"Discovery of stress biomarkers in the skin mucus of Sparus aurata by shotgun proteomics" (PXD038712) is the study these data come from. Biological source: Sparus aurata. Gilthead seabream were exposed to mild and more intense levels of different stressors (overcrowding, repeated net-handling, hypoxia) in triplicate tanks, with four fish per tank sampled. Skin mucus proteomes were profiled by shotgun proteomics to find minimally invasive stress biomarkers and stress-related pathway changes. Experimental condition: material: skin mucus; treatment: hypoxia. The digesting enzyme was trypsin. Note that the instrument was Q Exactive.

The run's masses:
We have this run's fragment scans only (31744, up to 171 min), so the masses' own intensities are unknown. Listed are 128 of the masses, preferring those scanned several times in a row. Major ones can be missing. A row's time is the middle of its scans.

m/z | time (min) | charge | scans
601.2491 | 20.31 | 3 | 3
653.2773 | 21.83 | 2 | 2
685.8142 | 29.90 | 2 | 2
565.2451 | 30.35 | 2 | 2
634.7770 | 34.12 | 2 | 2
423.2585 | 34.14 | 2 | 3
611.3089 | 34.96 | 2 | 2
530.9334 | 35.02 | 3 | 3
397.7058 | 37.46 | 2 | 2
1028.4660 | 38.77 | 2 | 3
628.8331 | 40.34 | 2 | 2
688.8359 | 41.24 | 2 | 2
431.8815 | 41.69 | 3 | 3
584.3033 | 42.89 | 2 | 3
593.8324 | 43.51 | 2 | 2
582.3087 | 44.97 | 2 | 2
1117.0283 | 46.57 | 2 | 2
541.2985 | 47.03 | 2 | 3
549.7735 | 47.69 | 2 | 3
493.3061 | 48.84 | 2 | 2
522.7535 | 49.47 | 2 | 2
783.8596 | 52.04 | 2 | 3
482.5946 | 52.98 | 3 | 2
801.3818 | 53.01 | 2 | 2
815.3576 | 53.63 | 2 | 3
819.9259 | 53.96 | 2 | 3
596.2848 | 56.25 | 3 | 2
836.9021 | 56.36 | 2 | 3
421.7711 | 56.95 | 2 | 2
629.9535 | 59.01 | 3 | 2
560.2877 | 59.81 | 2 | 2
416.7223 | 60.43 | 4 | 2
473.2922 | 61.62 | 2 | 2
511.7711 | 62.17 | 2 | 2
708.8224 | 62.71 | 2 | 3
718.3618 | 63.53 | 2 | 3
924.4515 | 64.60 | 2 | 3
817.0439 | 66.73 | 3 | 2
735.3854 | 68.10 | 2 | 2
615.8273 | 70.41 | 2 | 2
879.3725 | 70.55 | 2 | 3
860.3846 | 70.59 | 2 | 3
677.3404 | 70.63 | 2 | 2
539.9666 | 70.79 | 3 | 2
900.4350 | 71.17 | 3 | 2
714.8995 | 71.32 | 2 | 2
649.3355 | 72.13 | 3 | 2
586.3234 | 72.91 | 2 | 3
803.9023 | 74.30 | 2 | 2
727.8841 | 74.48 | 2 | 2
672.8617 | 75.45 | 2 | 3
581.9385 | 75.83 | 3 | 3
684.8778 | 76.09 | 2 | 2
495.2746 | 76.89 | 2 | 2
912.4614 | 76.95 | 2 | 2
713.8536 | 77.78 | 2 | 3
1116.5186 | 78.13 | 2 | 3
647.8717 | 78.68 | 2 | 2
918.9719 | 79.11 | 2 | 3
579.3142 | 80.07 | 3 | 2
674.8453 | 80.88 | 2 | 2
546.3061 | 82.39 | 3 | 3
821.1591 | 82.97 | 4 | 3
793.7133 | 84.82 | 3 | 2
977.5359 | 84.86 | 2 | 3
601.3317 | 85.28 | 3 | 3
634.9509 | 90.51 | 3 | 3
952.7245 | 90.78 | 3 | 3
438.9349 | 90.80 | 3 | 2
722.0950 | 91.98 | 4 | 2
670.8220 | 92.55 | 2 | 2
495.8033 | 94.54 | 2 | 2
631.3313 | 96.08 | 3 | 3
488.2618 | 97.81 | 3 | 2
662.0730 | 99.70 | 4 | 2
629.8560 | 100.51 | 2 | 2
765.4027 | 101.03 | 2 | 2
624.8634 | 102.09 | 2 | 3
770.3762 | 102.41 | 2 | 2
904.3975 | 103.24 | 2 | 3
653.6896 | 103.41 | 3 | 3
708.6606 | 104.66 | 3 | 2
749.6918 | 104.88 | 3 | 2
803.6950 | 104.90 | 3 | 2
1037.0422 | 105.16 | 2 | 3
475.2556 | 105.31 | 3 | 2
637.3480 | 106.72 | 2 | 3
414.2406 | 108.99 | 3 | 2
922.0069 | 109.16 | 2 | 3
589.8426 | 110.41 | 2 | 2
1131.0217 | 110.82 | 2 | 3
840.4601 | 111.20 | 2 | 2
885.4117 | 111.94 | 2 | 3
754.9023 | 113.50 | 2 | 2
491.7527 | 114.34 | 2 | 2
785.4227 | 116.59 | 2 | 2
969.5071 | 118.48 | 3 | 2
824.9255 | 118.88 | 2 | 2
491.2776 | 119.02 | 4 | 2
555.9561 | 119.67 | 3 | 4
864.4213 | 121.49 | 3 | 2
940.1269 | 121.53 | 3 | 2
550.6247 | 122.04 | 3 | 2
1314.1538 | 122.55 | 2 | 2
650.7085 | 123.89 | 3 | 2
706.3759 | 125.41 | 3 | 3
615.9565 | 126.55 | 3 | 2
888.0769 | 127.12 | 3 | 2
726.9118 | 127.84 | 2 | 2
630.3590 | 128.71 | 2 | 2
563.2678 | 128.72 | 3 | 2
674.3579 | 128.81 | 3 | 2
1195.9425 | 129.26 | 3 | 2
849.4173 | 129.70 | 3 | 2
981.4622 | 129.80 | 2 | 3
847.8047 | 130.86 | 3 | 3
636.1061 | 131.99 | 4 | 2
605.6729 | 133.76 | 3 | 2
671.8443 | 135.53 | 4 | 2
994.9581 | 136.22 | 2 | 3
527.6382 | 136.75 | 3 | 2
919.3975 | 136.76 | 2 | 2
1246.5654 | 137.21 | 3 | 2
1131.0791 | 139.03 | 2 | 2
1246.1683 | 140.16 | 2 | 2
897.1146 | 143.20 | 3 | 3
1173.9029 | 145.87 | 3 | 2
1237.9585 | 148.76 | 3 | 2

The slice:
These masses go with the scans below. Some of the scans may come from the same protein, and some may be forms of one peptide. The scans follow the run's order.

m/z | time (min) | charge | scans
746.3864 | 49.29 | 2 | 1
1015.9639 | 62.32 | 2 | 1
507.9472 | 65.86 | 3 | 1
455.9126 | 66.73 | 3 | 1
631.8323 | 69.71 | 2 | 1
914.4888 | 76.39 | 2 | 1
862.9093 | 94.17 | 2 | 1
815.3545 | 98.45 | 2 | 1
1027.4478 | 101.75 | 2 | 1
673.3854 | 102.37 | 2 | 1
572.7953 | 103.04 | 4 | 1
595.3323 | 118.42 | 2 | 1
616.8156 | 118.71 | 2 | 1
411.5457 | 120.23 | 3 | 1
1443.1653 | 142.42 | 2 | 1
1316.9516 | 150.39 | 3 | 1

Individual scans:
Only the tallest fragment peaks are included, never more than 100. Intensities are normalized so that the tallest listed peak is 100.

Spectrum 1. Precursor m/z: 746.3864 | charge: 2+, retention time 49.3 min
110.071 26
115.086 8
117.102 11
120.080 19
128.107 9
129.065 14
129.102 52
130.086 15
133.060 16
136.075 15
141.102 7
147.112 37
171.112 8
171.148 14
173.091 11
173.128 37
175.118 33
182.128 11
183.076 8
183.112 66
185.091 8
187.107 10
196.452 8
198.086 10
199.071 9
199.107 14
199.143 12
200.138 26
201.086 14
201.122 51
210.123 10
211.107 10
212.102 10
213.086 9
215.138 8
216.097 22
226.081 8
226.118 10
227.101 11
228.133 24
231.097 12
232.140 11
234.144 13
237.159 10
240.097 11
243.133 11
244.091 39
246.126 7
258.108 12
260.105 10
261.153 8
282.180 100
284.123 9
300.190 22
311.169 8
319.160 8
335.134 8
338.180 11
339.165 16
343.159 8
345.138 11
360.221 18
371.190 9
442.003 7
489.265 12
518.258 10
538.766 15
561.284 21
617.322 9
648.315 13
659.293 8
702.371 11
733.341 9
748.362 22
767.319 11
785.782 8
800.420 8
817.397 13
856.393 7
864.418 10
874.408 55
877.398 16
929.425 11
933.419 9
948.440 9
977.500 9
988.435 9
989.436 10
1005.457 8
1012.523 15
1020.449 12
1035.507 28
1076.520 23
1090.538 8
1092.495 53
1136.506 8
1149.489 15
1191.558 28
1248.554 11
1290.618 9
Labelled peaks: b3-H2O+ 282.180, b2-H2O+ 183.112, y9+ 1092.495, y1-H2O+ 129.102, b2+ 201.122, a2+ 173.128, y1+ 147.112, y10+ 1191.558, y6+ 748.362, b3+ 300.190, y3+ 360.221, y7+ 877.398, y1-NH3+ 130.086, y4+ 489.265, internal SQE 345.138, y8-NH3+ iso1 989.436, y8-NH3+ 988.435, y11+ 1290.618, y5+ 617.322, y8+ 1005.457, internal ENV 343.159
Best match: VTVVSQEMQENVK at M+1
Match confidence: very strong, 99%
Close rivals: none

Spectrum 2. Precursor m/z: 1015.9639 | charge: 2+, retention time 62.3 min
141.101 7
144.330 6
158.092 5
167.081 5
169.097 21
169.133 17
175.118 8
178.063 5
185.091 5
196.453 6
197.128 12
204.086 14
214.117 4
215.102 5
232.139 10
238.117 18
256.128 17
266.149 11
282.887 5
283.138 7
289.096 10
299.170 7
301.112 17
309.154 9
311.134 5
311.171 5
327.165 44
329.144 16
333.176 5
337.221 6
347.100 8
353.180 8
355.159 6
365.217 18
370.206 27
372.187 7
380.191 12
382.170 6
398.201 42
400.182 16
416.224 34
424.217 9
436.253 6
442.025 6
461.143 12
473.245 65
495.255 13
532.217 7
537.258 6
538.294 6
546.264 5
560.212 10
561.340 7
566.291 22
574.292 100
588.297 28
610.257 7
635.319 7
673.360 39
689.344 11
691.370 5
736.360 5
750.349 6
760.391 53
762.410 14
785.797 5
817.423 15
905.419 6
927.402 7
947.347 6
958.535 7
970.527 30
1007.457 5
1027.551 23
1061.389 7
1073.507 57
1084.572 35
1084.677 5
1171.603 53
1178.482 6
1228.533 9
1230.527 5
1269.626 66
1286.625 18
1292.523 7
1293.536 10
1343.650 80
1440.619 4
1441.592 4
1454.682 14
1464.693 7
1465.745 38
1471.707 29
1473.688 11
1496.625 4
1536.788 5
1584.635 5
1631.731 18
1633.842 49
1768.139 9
Labelled peaks: y6+ 574.292, y15+ 1343.650, y5+ 473.245, y13+ 1171.603, y8+ 760.391, y7+ 673.360, y12+ 1084.572, y4+ 416.224, y10+ 970.527, y16+ 1471.707, y11+ 1027.551, y17+ 1631.731, internal TGP-H2O 238.117, y14+ 1286.625, internal TGP 256.128, internal QGD 301.112, b5+ 400.182, b4+ 329.144, y16-NH3+ 1454.682, internal C(+57.02)QGD 461.143, b6+ 560.212, internal C(+57.02)Q 289.096, y2+ 232.139, internal DAC(+57.02) 347.100, y1+ 175.118, a5+ 372.187, b12+ 1061.389, a6+ 532.217, b10+ 947.347, b5-H2O+ 382.170, internal PS 185.091, internal VD 215.102, b4-H2O+ 311.134, internal PS-H2O 167.081, y1-NH3+ 158.092, y16++ 736.360, b3+ 214.117
Best match: GGVDAC(+57.02)QGDSGGPLSVTGPSGR
Match confidence: very strong, 99%
Close rivals: none

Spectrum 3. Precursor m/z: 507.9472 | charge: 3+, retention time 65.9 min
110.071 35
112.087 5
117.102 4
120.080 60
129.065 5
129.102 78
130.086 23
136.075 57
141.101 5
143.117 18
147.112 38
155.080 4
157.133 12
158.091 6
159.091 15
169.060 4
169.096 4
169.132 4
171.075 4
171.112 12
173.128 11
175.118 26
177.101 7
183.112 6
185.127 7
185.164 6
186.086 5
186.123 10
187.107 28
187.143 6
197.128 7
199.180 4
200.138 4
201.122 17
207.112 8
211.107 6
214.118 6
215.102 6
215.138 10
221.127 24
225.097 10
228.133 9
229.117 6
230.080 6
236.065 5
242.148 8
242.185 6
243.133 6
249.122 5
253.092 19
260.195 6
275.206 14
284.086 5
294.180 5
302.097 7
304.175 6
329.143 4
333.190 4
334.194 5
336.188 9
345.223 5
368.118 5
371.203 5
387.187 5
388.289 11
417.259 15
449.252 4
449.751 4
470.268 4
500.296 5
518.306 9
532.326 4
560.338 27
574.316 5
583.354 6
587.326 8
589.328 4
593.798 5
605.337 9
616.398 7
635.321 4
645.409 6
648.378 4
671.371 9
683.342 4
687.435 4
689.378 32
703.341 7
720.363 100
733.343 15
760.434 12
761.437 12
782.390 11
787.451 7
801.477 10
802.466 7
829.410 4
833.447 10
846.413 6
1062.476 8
Labelled peaks: b6+ 720.363, y1-H2O+ 129.102, imm F 120.080, y1+ 147.112, y6+ 689.378, y5+ 560.338, y1-NH3+ 130.086, b3+ 417.259, y2+ 275.206, y3+ 388.289, b7+ 833.447, y6-H2O++ 336.188, b4+ 518.306, b5+ 605.337, y6-H2O+ 671.371, b5-H2O+ 587.326, internal EGD 302.097, b6-NH3+ 703.341, y7+ 802.466, b2+ 304.175, b4-H2O+ 500.296, imm R-NH3 112.087, internal EGD-H2O 284.086
Best match: RFLTSDIEGDIKK
Match confidence: very strong, 99%
Close rivals: none

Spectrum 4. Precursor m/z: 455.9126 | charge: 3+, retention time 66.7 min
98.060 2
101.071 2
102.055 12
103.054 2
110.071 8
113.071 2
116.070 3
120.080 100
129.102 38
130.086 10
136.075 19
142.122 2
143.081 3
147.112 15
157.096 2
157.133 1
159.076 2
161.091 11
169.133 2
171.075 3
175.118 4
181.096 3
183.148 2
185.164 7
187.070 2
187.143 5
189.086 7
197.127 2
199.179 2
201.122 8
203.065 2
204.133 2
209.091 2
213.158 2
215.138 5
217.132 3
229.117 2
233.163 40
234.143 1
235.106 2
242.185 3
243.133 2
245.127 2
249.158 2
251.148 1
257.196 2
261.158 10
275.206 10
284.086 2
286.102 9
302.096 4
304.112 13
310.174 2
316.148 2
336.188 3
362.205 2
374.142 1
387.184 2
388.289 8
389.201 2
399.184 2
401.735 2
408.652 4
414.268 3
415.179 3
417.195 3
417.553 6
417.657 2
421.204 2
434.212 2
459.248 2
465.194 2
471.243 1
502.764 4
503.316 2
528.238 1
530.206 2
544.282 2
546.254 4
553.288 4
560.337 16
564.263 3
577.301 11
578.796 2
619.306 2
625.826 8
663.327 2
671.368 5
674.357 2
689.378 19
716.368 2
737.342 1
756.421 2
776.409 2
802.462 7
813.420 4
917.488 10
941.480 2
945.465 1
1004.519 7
Relative to scan 3, the neutral mass is about 156.10 Da lighter. Shared peaks include that scan's y1+, y2+, y3+, y5+, y6+ and y7+. Moved by the same mass: that scan's b3+ to 261.158 (b2+ here), b4+ to 362.205 (b3+ here), b6+ to 564.263 (b5+ here).
Labelled peaks: imm F 120.080, a2+ 233.163, y1-H2O+ 129.102, y6+ 689.378, y5+ 560.337, y1+ 147.112, internal TSD 304.112, imm E 102.055, internal TS-CO 161.091, y8+ 917.488, b2+ 261.158, y1-NH3+ 130.086, y2+ 275.206, internal TSD-H2O 286.102, y3+ 388.289, internal DI-CO 201.122, y9+ 1004.519, internal TS 189.086, y7+ 802.462, internal LT-CO 187.143, internal LT 215.138, y6-H2O+ 671.368, b5-H2O+ 546.254, internal EGD 302.096, y10++ 553.288, y9++ 502.764, internal IK 242.185, y6-H2O++ 336.188, internal TS-H2O 171.075, internal LTSD 417.195, b5+ 564.263, internal DIEG 415.179, internal IE 243.133, internal DI 229.117, y2-H2O+ 257.196, internal LT-H2O 197.127, internal SD 203.065, internal EG-CO 159.076, internal EG 187.070, y8++ 459.248, b3+ 362.205, y4+ 503.316, internal SDI 316.148, internal EGD-H2O 284.086, y7++ 401.735, y10-H2O++ 544.282
Best match: FLTSDIEGDIKK
Match confidence: very strong, 99%
Close rivals: none

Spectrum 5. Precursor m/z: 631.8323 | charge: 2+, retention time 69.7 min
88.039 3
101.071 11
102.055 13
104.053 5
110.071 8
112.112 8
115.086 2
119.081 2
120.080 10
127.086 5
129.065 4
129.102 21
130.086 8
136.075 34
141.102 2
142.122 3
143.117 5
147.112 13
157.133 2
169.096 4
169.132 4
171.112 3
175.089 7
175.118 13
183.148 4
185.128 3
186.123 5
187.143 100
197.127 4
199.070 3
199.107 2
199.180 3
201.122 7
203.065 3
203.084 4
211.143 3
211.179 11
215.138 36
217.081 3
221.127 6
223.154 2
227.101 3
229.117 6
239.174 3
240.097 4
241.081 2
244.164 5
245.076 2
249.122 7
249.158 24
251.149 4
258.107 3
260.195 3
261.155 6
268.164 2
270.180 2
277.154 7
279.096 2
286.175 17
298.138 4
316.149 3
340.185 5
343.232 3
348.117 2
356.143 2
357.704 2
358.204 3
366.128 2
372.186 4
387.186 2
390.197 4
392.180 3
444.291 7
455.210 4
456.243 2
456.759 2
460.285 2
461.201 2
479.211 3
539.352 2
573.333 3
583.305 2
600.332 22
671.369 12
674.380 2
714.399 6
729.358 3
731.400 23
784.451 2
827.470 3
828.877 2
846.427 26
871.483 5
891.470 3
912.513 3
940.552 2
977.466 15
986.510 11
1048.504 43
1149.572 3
Labelled peaks: imm Y 136.075, a2+ 249.158, y5+ 600.332, y1-H2O+ 129.102, imm E 102.055, y1+ 147.112, y6+ 671.369, y9+ 986.510, y1-NH3+ 130.086, b2+ 277.154, y2+ 261.155, internal PIE 340.185, y8+ 871.483, internal DSL-H2O 298.138, y3+ 390.197, y3-H2O+ 372.186, b3+ 392.180, internal DSL 316.149, imm D 88.039, y10+ 1149.572, b4+ 479.211, y7+ 784.451, b4-H2O+ 461.201, internal DSLA 387.186, y5-NH3+ 583.305, internal YDS 366.128, internal YDS-H2O 348.117
Best match: IYDSLAPIENK
Match confidence: very strong, 99%
Close rivals: none

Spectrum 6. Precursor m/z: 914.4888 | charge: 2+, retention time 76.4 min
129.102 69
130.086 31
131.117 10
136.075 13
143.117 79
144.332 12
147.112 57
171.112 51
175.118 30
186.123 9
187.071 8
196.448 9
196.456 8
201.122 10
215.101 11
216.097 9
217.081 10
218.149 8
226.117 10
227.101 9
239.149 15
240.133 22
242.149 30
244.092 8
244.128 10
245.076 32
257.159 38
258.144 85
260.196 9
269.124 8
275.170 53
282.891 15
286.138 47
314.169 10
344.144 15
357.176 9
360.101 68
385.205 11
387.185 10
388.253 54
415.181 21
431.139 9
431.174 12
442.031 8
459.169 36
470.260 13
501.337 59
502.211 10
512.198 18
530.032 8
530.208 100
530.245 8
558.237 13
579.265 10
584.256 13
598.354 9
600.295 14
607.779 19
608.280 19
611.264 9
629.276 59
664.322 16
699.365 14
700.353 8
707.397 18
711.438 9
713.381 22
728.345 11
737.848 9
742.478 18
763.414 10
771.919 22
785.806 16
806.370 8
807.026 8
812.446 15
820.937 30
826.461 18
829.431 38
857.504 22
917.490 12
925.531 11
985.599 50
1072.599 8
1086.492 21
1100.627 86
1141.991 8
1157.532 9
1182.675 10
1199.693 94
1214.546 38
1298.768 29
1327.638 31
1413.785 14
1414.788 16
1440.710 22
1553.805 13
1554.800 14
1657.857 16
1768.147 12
Labelled peaks: b5+ 530.208, y10+ 1199.693, y9+ 1100.627, a3+ 258.144, a2+ 143.117, y1-H2O+ 129.102, internal DED 360.101, y4+ 501.337, b6+ 629.276, y1+ 147.112, y3+ 388.253, y2+ 275.170, b2+ 171.112, y8+ 985.599, b3+ 286.138, y14++ 829.431, b11+ 1214.546, y2-H2O+ 257.159, internal VDED 459.169, internal DE 245.076, y1-NH3+ 130.086, b12+ 1327.638, internal QI 242.149, y11+ 1298.768, y7+ 857.504, y13++ 771.919, b13+ 1440.710, b4+ 415.181, b10+ 1086.492, b11++ iso1 608.280, b11++ 607.779, y6+ 742.478, y12++ 707.397, b5-H2O+ 512.198, b12++ 664.322, y12+ iso1 1414.788, y14+ 1657.857, internal VDE 344.144, y12+ 1413.785, b14+ iso1 1554.800, internal DQIL 470.260, b14+ 1553.805, internal VD 215.101, b7+ 728.345, internal DE-CO 217.081, internal DK 244.128, y10-NH3+ 1182.675, a4+ 387.185, internal DVV 314.169, a5+ 502.211, b6-H2O+ 611.264, internal DQ-CO 216.097, internal DQI 357.176, internal DQ 244.092, a7+ 700.353
Best match: AVDEDVVDKDQILLQK
Match confidence: very strong, 99%
Close rivals: none

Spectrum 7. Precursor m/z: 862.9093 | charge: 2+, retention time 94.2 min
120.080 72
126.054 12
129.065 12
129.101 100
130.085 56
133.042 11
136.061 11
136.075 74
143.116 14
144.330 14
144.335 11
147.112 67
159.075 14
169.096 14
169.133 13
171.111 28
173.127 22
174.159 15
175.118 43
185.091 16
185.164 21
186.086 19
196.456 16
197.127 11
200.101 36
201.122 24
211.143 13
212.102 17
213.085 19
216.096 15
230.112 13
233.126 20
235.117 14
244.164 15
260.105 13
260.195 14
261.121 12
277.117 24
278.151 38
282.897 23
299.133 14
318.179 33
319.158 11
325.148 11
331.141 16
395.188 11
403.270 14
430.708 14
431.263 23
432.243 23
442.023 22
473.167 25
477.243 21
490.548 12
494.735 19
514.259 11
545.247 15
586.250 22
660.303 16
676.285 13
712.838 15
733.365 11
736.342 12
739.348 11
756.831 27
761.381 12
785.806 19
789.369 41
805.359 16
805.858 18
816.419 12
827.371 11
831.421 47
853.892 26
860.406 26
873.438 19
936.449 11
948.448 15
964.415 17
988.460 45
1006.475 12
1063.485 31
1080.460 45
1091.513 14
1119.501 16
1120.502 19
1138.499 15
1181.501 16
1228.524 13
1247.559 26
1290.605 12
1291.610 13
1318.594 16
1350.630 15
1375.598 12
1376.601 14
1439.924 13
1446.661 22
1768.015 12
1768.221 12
Labelled peaks: y1-H2O+ 129.101, y1+ 147.112, y1-NH3+ 130.085, b8+ 988.460, b6+ 789.369, y2+ 278.151, b7+ 860.406, b10+ 1247.559, p-NH3++ 853.892, b12+ 1446.661, y4+ 477.243, b8++ 494.735, b9+ iso1 1120.502, b9+ 1119.501, internal AQM 331.141, b11+ 1318.594, b4+ 545.247, b7++ 430.708, a9+ 1091.513, b5+ 676.285, a11+ iso1 1291.610, y2-NH3+ 261.121, y6+ 736.342, a11+ 1290.605
Best match: RMQEMIAQMQAQMK at M+1
Match confidence: very strong, 99%
Close rivals: none

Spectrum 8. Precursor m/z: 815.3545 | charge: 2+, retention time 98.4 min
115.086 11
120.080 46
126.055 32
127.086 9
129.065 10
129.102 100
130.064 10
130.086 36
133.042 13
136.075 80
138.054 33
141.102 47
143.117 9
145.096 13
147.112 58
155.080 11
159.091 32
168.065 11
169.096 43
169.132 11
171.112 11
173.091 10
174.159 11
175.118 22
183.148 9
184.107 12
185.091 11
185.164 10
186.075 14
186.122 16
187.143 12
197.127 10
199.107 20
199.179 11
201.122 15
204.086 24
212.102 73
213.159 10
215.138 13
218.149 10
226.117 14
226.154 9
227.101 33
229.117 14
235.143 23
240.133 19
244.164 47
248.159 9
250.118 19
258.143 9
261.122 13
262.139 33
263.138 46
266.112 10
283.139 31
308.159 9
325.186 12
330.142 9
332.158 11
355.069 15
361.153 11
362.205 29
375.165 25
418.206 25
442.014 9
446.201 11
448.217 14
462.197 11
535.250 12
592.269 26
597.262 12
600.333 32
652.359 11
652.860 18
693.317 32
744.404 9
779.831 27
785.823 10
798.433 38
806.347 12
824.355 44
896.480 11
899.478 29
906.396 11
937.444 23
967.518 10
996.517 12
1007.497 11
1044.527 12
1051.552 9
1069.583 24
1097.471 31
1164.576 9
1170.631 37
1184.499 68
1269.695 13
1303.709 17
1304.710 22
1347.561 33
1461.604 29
Labelled peaks: y1-H2O+ 129.102, imm Y 136.075, y10+ 1184.499, y1+ 147.112, a2+ 141.102, y7+ 824.355, b2+ 169.096, y1-NH3+ 130.086, y2+ 262.139, y11+ 1347.561, y6+ 693.317, imm W 159.091, b3+ 283.139, y9+ 1097.471, y12+ 1461.604, y13++ 779.831, y5+ 592.269, internal PNY 375.165, a4+ 418.206, y8+ 937.444, y3+ 448.217, imm C(cam) 133.042, b7+ 806.347, y4+ 535.250, internal SC(+57.02)I 361.153, b4+ 446.201, internal PNYS 462.197, b3-NH3+ 266.112
Best match: APNYSC(+57.02)IMTGSWDK
Match confidence: very strong, 99%
Close rivals: none

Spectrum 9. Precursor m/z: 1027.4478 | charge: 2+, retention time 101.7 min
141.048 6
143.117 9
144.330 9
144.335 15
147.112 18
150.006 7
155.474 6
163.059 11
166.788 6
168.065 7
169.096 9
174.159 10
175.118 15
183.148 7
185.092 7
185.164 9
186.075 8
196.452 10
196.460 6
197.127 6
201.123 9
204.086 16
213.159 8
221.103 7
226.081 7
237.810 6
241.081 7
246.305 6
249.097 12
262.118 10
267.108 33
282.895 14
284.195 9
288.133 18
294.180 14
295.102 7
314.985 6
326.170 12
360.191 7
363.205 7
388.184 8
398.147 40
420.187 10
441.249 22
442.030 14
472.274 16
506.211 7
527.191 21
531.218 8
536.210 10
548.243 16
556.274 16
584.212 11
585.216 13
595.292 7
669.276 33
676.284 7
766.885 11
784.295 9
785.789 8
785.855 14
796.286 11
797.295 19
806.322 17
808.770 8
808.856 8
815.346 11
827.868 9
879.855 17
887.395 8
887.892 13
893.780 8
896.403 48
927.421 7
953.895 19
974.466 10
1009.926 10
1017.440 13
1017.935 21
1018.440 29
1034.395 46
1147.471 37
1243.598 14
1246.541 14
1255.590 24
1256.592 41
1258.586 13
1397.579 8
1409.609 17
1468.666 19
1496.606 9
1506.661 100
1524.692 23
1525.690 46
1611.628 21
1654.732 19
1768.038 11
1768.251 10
Labelled peaks: y12+ 1506.661, y8+ 1034.395, y9+ 1147.471, y5+ 669.276, p-H2O++ 1018.440, b3-H2O+ 288.133, y11+ 1409.609, b5+ 548.243, y1+ 175.118, y10+ 1246.541, b4+ 420.187, y6+ 784.295, y13-H2O++ 808.856, b5-NH3+ 531.218, y4+ 506.211, internal PYV 360.191
Best match: GTFNQPYVISYDYNC(+57.02)GR
Match confidence: strong, 90%
Close rivals: none

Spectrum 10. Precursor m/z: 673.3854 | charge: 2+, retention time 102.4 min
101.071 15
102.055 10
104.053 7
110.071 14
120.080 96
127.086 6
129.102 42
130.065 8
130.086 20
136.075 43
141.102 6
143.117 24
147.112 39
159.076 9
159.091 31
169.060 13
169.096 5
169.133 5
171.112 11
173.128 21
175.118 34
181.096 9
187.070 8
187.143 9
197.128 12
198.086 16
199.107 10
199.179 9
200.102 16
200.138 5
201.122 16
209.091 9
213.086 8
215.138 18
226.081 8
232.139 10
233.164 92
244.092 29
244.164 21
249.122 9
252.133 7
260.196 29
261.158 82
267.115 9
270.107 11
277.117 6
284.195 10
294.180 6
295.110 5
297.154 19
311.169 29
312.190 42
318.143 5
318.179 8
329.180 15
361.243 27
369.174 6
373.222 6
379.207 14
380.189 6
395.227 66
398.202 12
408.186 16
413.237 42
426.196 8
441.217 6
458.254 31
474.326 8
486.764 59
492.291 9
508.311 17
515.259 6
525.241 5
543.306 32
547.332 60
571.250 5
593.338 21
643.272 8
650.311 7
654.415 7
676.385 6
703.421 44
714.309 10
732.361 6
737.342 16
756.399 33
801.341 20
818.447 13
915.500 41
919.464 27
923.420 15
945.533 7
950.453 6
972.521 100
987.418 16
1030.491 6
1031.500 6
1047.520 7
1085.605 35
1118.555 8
Labelled peaks: y9+ 972.521, imm F 120.080, a2+ 233.164, b2+ 261.158, y4+ 547.332, y9++ 486.764, y6+ 703.421, y8+ 915.500, y10+ 1085.605, y1+ 175.118, y10++ 543.306, y8++ 458.254, y7+ 818.447, internal GPD 270.107, internal LIG 284.195, internal PDGV 369.174, internal PFK 373.222
Best match: FLIGPDGVPFKR
Match confidence: very strong, 99%
Close rivals: none

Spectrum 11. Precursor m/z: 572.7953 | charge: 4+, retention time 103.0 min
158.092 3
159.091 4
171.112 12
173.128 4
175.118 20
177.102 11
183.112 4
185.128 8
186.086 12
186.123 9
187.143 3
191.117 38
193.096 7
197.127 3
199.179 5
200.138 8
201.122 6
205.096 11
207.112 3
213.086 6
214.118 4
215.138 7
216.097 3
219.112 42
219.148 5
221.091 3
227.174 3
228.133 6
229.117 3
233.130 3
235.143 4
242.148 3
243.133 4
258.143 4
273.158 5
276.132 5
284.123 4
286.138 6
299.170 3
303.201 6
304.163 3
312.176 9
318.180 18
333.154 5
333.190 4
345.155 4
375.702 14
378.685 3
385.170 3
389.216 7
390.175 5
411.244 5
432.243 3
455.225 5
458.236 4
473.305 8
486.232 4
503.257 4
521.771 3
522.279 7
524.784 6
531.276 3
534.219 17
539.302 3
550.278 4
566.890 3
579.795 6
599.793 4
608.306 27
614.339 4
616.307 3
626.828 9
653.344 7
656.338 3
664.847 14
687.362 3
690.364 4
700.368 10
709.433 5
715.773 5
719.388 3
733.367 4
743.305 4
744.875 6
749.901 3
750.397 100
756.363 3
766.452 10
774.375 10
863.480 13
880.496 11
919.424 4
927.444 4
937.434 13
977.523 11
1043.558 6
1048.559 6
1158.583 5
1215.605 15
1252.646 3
Labelled peaks: y6+ 750.397, y1+ 175.118, y6++ 375.702, b9+ 937.434, y7+ 863.480, y8+ 977.523, b8+ 774.375, y2+ 312.176, b2+ 186.123, y11++ 626.828, y5+ 653.344, y4-NH3+ 522.279, y9++ 524.784, y9+ 1048.559, y3+ 411.244, internal GFA 276.132, internal FAN 333.154, internal GFAN 390.175, internal PDA 284.123, b9-H2O+ 919.424, y6-NH3+ 733.367, b3+ 333.190, y1-NH3+ 158.092, b6+ 616.307, y4+ 539.302, b4-NH3++ 207.112, y7++ 432.243, internal ANL 299.170, internal VGF 304.163, b8-H2O+ 756.363, b8-H2O++ 378.685, y11+ 1252.646, internal PDAT 385.170
Best match: GKFPDATGYVGFANLPNQVHR
Match confidence: very strong, 99%
Close rivals: none

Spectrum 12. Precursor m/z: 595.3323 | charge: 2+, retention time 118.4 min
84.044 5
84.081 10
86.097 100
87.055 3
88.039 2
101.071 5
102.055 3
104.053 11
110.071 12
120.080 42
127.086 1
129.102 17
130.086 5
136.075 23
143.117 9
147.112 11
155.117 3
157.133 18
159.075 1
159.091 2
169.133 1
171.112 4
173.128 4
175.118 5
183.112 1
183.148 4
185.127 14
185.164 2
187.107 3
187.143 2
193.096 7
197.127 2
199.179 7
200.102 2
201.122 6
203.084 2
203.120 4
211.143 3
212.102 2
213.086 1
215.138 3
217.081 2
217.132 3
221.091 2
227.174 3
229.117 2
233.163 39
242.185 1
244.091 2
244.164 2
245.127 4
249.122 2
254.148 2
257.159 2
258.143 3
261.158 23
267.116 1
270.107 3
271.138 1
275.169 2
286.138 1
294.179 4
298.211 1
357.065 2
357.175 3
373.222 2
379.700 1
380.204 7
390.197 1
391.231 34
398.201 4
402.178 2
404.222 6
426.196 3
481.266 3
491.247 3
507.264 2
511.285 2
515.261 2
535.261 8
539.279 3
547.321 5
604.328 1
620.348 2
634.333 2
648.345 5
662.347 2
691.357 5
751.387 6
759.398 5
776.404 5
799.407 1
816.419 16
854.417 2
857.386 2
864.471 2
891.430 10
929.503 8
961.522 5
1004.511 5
Compared with scan 10, the neutral mass is about 156.11 Da lighter. Shared peaks include scan 10's b2+. Shifted by that mass, divided by the ion's charge: scan 10's y4+ to 391.231 (y3+ here), y6+ to 547.321 (y5+ here), y7+ to 662.347 (y6+ here), y8+ to 759.398 (y7+ here), y8++ to 380.204 (y7++ here).
Labelled peaks: imm L/I 86.097, imm F 120.080, a2+ 233.163, y3+ 391.231, b2+ 261.158, y1-H2O+ 129.102, y8+ 816.419, y1+ 147.112, imm K-NH3 84.081, internal IG-CO 143.117, y9+ 929.503, y7++ 380.204, internal LI-CO 199.179, y7+ 759.398, y1-NH3+ 130.086, y5+ 547.321, internal PF 245.127, internal IG 171.112, y2+ 294.179, internal GPD 270.107, internal PF-CO 217.132, internal LI 227.174, y6+ 662.347, y3-H2O+ 373.222, internal VP 197.127, internal GVP 254.148, imm D 88.039, internal VP-CO 169.133, internal PD 213.086
Best match: FLIGPDGVPFK
Match confidence: very strong, 99%
Close rivals: none

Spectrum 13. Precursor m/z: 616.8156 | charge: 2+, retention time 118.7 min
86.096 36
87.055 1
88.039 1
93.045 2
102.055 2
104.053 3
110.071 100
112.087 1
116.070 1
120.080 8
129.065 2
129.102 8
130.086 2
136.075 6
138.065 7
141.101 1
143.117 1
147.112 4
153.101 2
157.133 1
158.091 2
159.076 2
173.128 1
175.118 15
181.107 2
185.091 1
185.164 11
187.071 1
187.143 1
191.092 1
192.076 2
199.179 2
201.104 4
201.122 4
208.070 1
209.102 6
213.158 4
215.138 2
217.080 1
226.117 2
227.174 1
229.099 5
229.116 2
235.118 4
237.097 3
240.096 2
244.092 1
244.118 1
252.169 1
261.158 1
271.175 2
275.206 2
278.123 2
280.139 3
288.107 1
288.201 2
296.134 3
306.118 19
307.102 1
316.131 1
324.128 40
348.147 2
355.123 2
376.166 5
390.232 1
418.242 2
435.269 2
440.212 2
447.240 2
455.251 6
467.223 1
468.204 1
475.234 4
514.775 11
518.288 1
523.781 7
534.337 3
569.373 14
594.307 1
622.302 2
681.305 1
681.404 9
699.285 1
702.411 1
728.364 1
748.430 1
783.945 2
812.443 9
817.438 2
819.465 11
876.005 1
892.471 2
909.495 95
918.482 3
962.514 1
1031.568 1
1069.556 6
Labelled peaks: imm H 110.071, y7+ 909.495, b3+ 324.128, imm L/I 86.096, b3-H2O+ 306.118, y1+ 175.118, y6+ 812.443, y5+ 681.404, imm F 120.080, y8++ 523.781, y7++ 455.251, internal AH 209.102, internal PMF 376.166, internal PM 229.099, internal HP 235.118, internal PMFV 475.234, internal PM-CO 201.104, imm M 104.053, a3+ 296.134, y4+ 534.337, y3+ 435.269, a2+ 159.076, y7-NH3+ 892.471, internal PMFVF 622.302, y2+ 288.201, y1-NH3+ 158.091, internal AH-CO 181.107, y2-NH3+ 271.175, y3-NH3+ 418.242, a1+ 88.039, imm R-NH3 112.087, b2+ 187.071, internal FL 261.158, b6+ 699.285
Best match: DAHPMFVFLR
Match confidence: very strong, 99%
Close rivals: none
Probable second peptide in the scan: QQDIMTTLTDAIQDKK/3 at m/z 616.98, with y1+ 147.112, y2+ 275.206, y3+ 390.232, y4+ 518.288, y6+ 702.411, y7+ 817.438, y8+ 918.482, y9+ 1031.568

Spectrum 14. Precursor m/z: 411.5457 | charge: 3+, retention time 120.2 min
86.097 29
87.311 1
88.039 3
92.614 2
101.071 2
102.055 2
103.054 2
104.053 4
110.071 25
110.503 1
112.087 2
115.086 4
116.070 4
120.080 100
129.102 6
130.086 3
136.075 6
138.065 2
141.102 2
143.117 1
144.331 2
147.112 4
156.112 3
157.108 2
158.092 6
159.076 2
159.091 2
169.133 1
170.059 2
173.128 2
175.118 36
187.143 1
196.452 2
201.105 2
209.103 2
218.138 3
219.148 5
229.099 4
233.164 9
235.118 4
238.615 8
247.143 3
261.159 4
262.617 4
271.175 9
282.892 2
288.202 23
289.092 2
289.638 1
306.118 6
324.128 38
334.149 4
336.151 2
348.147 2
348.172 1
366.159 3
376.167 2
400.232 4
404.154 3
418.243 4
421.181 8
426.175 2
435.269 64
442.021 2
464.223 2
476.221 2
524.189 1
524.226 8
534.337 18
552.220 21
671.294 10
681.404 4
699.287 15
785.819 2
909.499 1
Same neutral mass as scan 13, in a different charge state, but 2 min later. The peaks in common include that scan's b3+, b6+, y1+, y2+, y3+, y4+, y5+ and y7+.
Labelled peaks: imm F 120.080, y3+ 435.269, b3+ 324.128, y1+ 175.118, imm L/I 86.097, imm H 110.071, y2+ 288.202, b5+ 552.220, y4+ 534.337, b6+ 699.287, a6+ 671.294, internal FL-CO 233.164, y2-NH3+ 271.175, b4+ 421.181, a5+ 524.226, b3-H2O+ 306.118, y1-NH3+ 158.092, internal FV-CO 219.148, internal HP 235.118, y5+ 681.404, internal FL 261.159, y3-NH3+ 418.243, imm M 104.053, internal PM 229.099, internal FV 247.143, a1+ 88.039, y3++ 218.138, internal HPM 366.159, a2+ 159.076, internal PM-CO 201.105, imm R-NH3 112.087, internal AH 209.103, internal PMF 376.167, y1-H2O+ 157.108, y7+ 909.499
Best match: DAHPMFVFLR
Match confidence: very strong, 99%
Close rivals: none

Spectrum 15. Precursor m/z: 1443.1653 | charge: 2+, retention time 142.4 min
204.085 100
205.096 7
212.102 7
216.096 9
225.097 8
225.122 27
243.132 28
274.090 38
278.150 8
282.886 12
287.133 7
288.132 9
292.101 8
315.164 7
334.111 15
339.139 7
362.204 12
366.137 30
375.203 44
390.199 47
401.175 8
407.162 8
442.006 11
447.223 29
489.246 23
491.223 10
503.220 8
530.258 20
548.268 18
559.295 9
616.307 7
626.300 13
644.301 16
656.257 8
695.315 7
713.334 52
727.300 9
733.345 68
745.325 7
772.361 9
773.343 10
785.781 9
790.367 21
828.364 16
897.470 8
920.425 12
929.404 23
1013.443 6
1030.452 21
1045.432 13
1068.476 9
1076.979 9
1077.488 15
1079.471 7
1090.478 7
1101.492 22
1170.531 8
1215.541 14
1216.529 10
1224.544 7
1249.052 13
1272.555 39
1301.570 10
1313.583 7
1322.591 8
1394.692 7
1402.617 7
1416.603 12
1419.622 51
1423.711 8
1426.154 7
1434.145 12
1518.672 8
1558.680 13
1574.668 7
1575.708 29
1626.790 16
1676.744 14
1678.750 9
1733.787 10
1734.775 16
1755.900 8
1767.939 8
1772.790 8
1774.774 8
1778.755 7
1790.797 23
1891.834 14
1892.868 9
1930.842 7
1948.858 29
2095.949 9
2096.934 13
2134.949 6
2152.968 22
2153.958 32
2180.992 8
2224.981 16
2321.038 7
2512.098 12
Labelled peaks: b7+ 733.345, y6+ 713.334, y13+ 1419.622, b3+ 390.199, y3+ 375.203, y12+ 1272.555, y22+ iso1 2153.958, y15+ 1575.708, y20+ 1948.858, b4+ 447.223, b2+ 243.132, b2-H2O+ 225.122, y4+ 489.246, y18+ 1790.797, y8+ 929.404, y22+ 2152.968, y10+ 1101.492, y9+ 1030.452, b8+ 790.367, b5-H2O+ 530.258, b5+ 548.268, y7+ 828.364, b6-H2O+ 644.301, b11-H2O+ 1077.488, y19+ 1891.834, y16+ 1676.744, y11+ 1215.541, y5+ 626.300, y15-NH3+ 1558.680, p-H2O++ 1434.145, a3+ 362.204, y17+ 1733.787, b8-NH3+ 773.343, y22++ 1076.979, y21+ 2095.949, internal TN 216.096, y22-NH3++ 1068.476, b8-H2O+ 772.361, y14+ 1518.672, y18-H2O+ 1772.790, internal SH 225.097, y2+ 278.150, internal SHN 339.139, y20-H2O+ 1930.842, y6-H2O+ 695.315, y27-NH3++ 1313.583, internal GTGV 315.164, internal NP 212.102, internal FG 205.096, internal TNA 287.133, y22-H2O+ 2134.949
Best match: (+42.01)-SLFGTNAGFGTGGTGVFGNATTDSHNPMK
Match confidence: very strong, 99%
Close rivals: none

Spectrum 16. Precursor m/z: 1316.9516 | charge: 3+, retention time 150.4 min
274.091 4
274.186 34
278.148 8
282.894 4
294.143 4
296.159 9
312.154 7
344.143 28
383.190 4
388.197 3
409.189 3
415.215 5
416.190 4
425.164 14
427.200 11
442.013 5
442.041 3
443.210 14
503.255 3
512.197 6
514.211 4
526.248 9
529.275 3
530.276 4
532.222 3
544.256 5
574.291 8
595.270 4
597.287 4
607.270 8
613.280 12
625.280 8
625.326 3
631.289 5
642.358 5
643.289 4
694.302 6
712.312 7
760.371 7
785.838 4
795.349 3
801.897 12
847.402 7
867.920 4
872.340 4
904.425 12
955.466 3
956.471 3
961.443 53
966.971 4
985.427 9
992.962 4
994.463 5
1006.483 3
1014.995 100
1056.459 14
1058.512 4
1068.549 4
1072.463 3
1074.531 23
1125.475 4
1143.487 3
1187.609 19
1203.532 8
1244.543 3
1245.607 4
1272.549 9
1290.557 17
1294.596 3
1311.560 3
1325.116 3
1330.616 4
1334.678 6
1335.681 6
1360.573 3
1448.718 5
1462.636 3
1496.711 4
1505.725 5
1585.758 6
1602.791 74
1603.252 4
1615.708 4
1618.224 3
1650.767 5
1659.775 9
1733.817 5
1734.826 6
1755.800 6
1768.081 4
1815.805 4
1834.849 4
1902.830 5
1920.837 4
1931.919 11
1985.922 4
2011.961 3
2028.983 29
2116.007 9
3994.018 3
Labelled peaks: y19++ 1014.995, y15+ 1602.791, y9+ 961.443, y2+ 274.186, y19+ 2028.983, b3+ 344.143, y10+ 1074.531, y11+ 1187.609, internal PPDD 425.164, b4+ 443.210, b6-H2O+ 613.280, y15++ 801.897, y8+ 904.425, y18+ 1931.919, internal PPTM 427.200, internal PPT 296.159, y20+ 2116.007, y31++ 1659.775, b5-H2O+ 526.248, y5+ 574.291, internal PPDDSI 625.280, internal PPT-H2O 278.148, y7+ 847.402, y6+ 760.371, y12+ iso1 1335.681, y16+ iso1 1734.826, y15-NH3+ 1585.758, internal PPDDS 512.197, y12+ 1334.678, internal PGNFLI 642.358, y14+ 1505.725, b18-H2O+ 1902.830, y16+ 1733.817, b6+ 631.289, b5+ 544.256, a4+ 415.215, y13+ 1448.718, y31-H2O++ 1650.767, y20++ 1058.512, internal PGNF 416.190, internal TSPP 383.190, b15+ 1615.708, b17-H2O+ 1815.805, b18+ 1920.837, y19-NH3+ 2011.961, internal PGNFL 529.275, y19-NH3++ 1006.483, y4+ 503.255
Best match: DVEVTSPPDDSISC(+57.02)LAFSPPTMPGNFLIGGSWANDVR
Match confidence: very strong, 99%
Close rivals: none

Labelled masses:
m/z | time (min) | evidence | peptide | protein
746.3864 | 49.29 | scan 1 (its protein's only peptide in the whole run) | VTVVSQEMQENVK at M+1 | Si:dkey-219c3.2 (A0A671TFJ2) (rests on one peptide)
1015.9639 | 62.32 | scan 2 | GGVDAC(+57.02)QGDSGGPLSVTGPSGR | ST14 transmembrane serine protease matriptase b (A0A671U7J8)
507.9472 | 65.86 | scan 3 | RFLTSDIEGDIKK | GPX1
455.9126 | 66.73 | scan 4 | FLTSDIEGDIKK | GPX1
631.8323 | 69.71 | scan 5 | IYDSLAPIENK | ST14 transmembrane serine protease matriptase b (A0A671U7J8)
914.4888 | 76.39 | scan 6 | AVDEDVVDKDQILLQK | Zgc:63587 (A0A671TJX2)
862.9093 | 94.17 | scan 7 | RMQEMIAQMQAQMK at M+1 | Zgc:63587 (A0A671TJX2)
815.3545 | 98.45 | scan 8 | APNYSC(+57.02)IMTGSWDK | RAE1
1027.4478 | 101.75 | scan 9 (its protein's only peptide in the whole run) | GTFNQPYVISYDYNC(+57.02)GR | Phospholipase A2 (A0A671XF29) (rests on one peptide)
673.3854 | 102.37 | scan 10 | FLIGPDGVPFKR | GPX1
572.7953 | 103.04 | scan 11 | GKFPDATGYVGFANLPNQVHR | Zgc:63587 (A0A671TJX2)
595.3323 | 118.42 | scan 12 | FLIGPDGVPFK | GPX1
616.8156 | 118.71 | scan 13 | DAHPMFVFLR | GPX1
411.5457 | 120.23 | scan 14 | DAHPMFVFLR | GPX1
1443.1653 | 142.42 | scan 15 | (+42.01)-SLFGTNAGFGTGGTGVFGNATTDSHNPMK | RAE1
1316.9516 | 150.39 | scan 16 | DVEVTSPPDDSISC(+57.02)LAFSPPTMPGNFLIGGSWANDVR | RAE1

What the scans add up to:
- Scans 2 and 5: 2 peptides of ST14 transmembrane serine protease matriptase b (LOC115584951, A0A671U7J8). These scans cover residues 275-285 and 789-810 of its 848 residues.
- Scans 3, 4, 10, 12, 13 and 14: 5 peptides of Glutathione peroxidase 1-like (GPX1, A0ACD6B6X8). These scans cover residues 108-117, 154-165 and 169-181 of its 187 residues.
- Scans 6, 7 and 11: 3 peptides of Zgc:63587 (zgc:63587, A0A671TJX2). These scans cover residues 8-28, 309-324 and 330-343 of its 348 residues.
- Scans 8, 15 and 16: 3 peptides of Rae1 protein homolog (RAE1, A0A671TL94). These scans cover residues 2-67 and 138-151 of its 368 residues.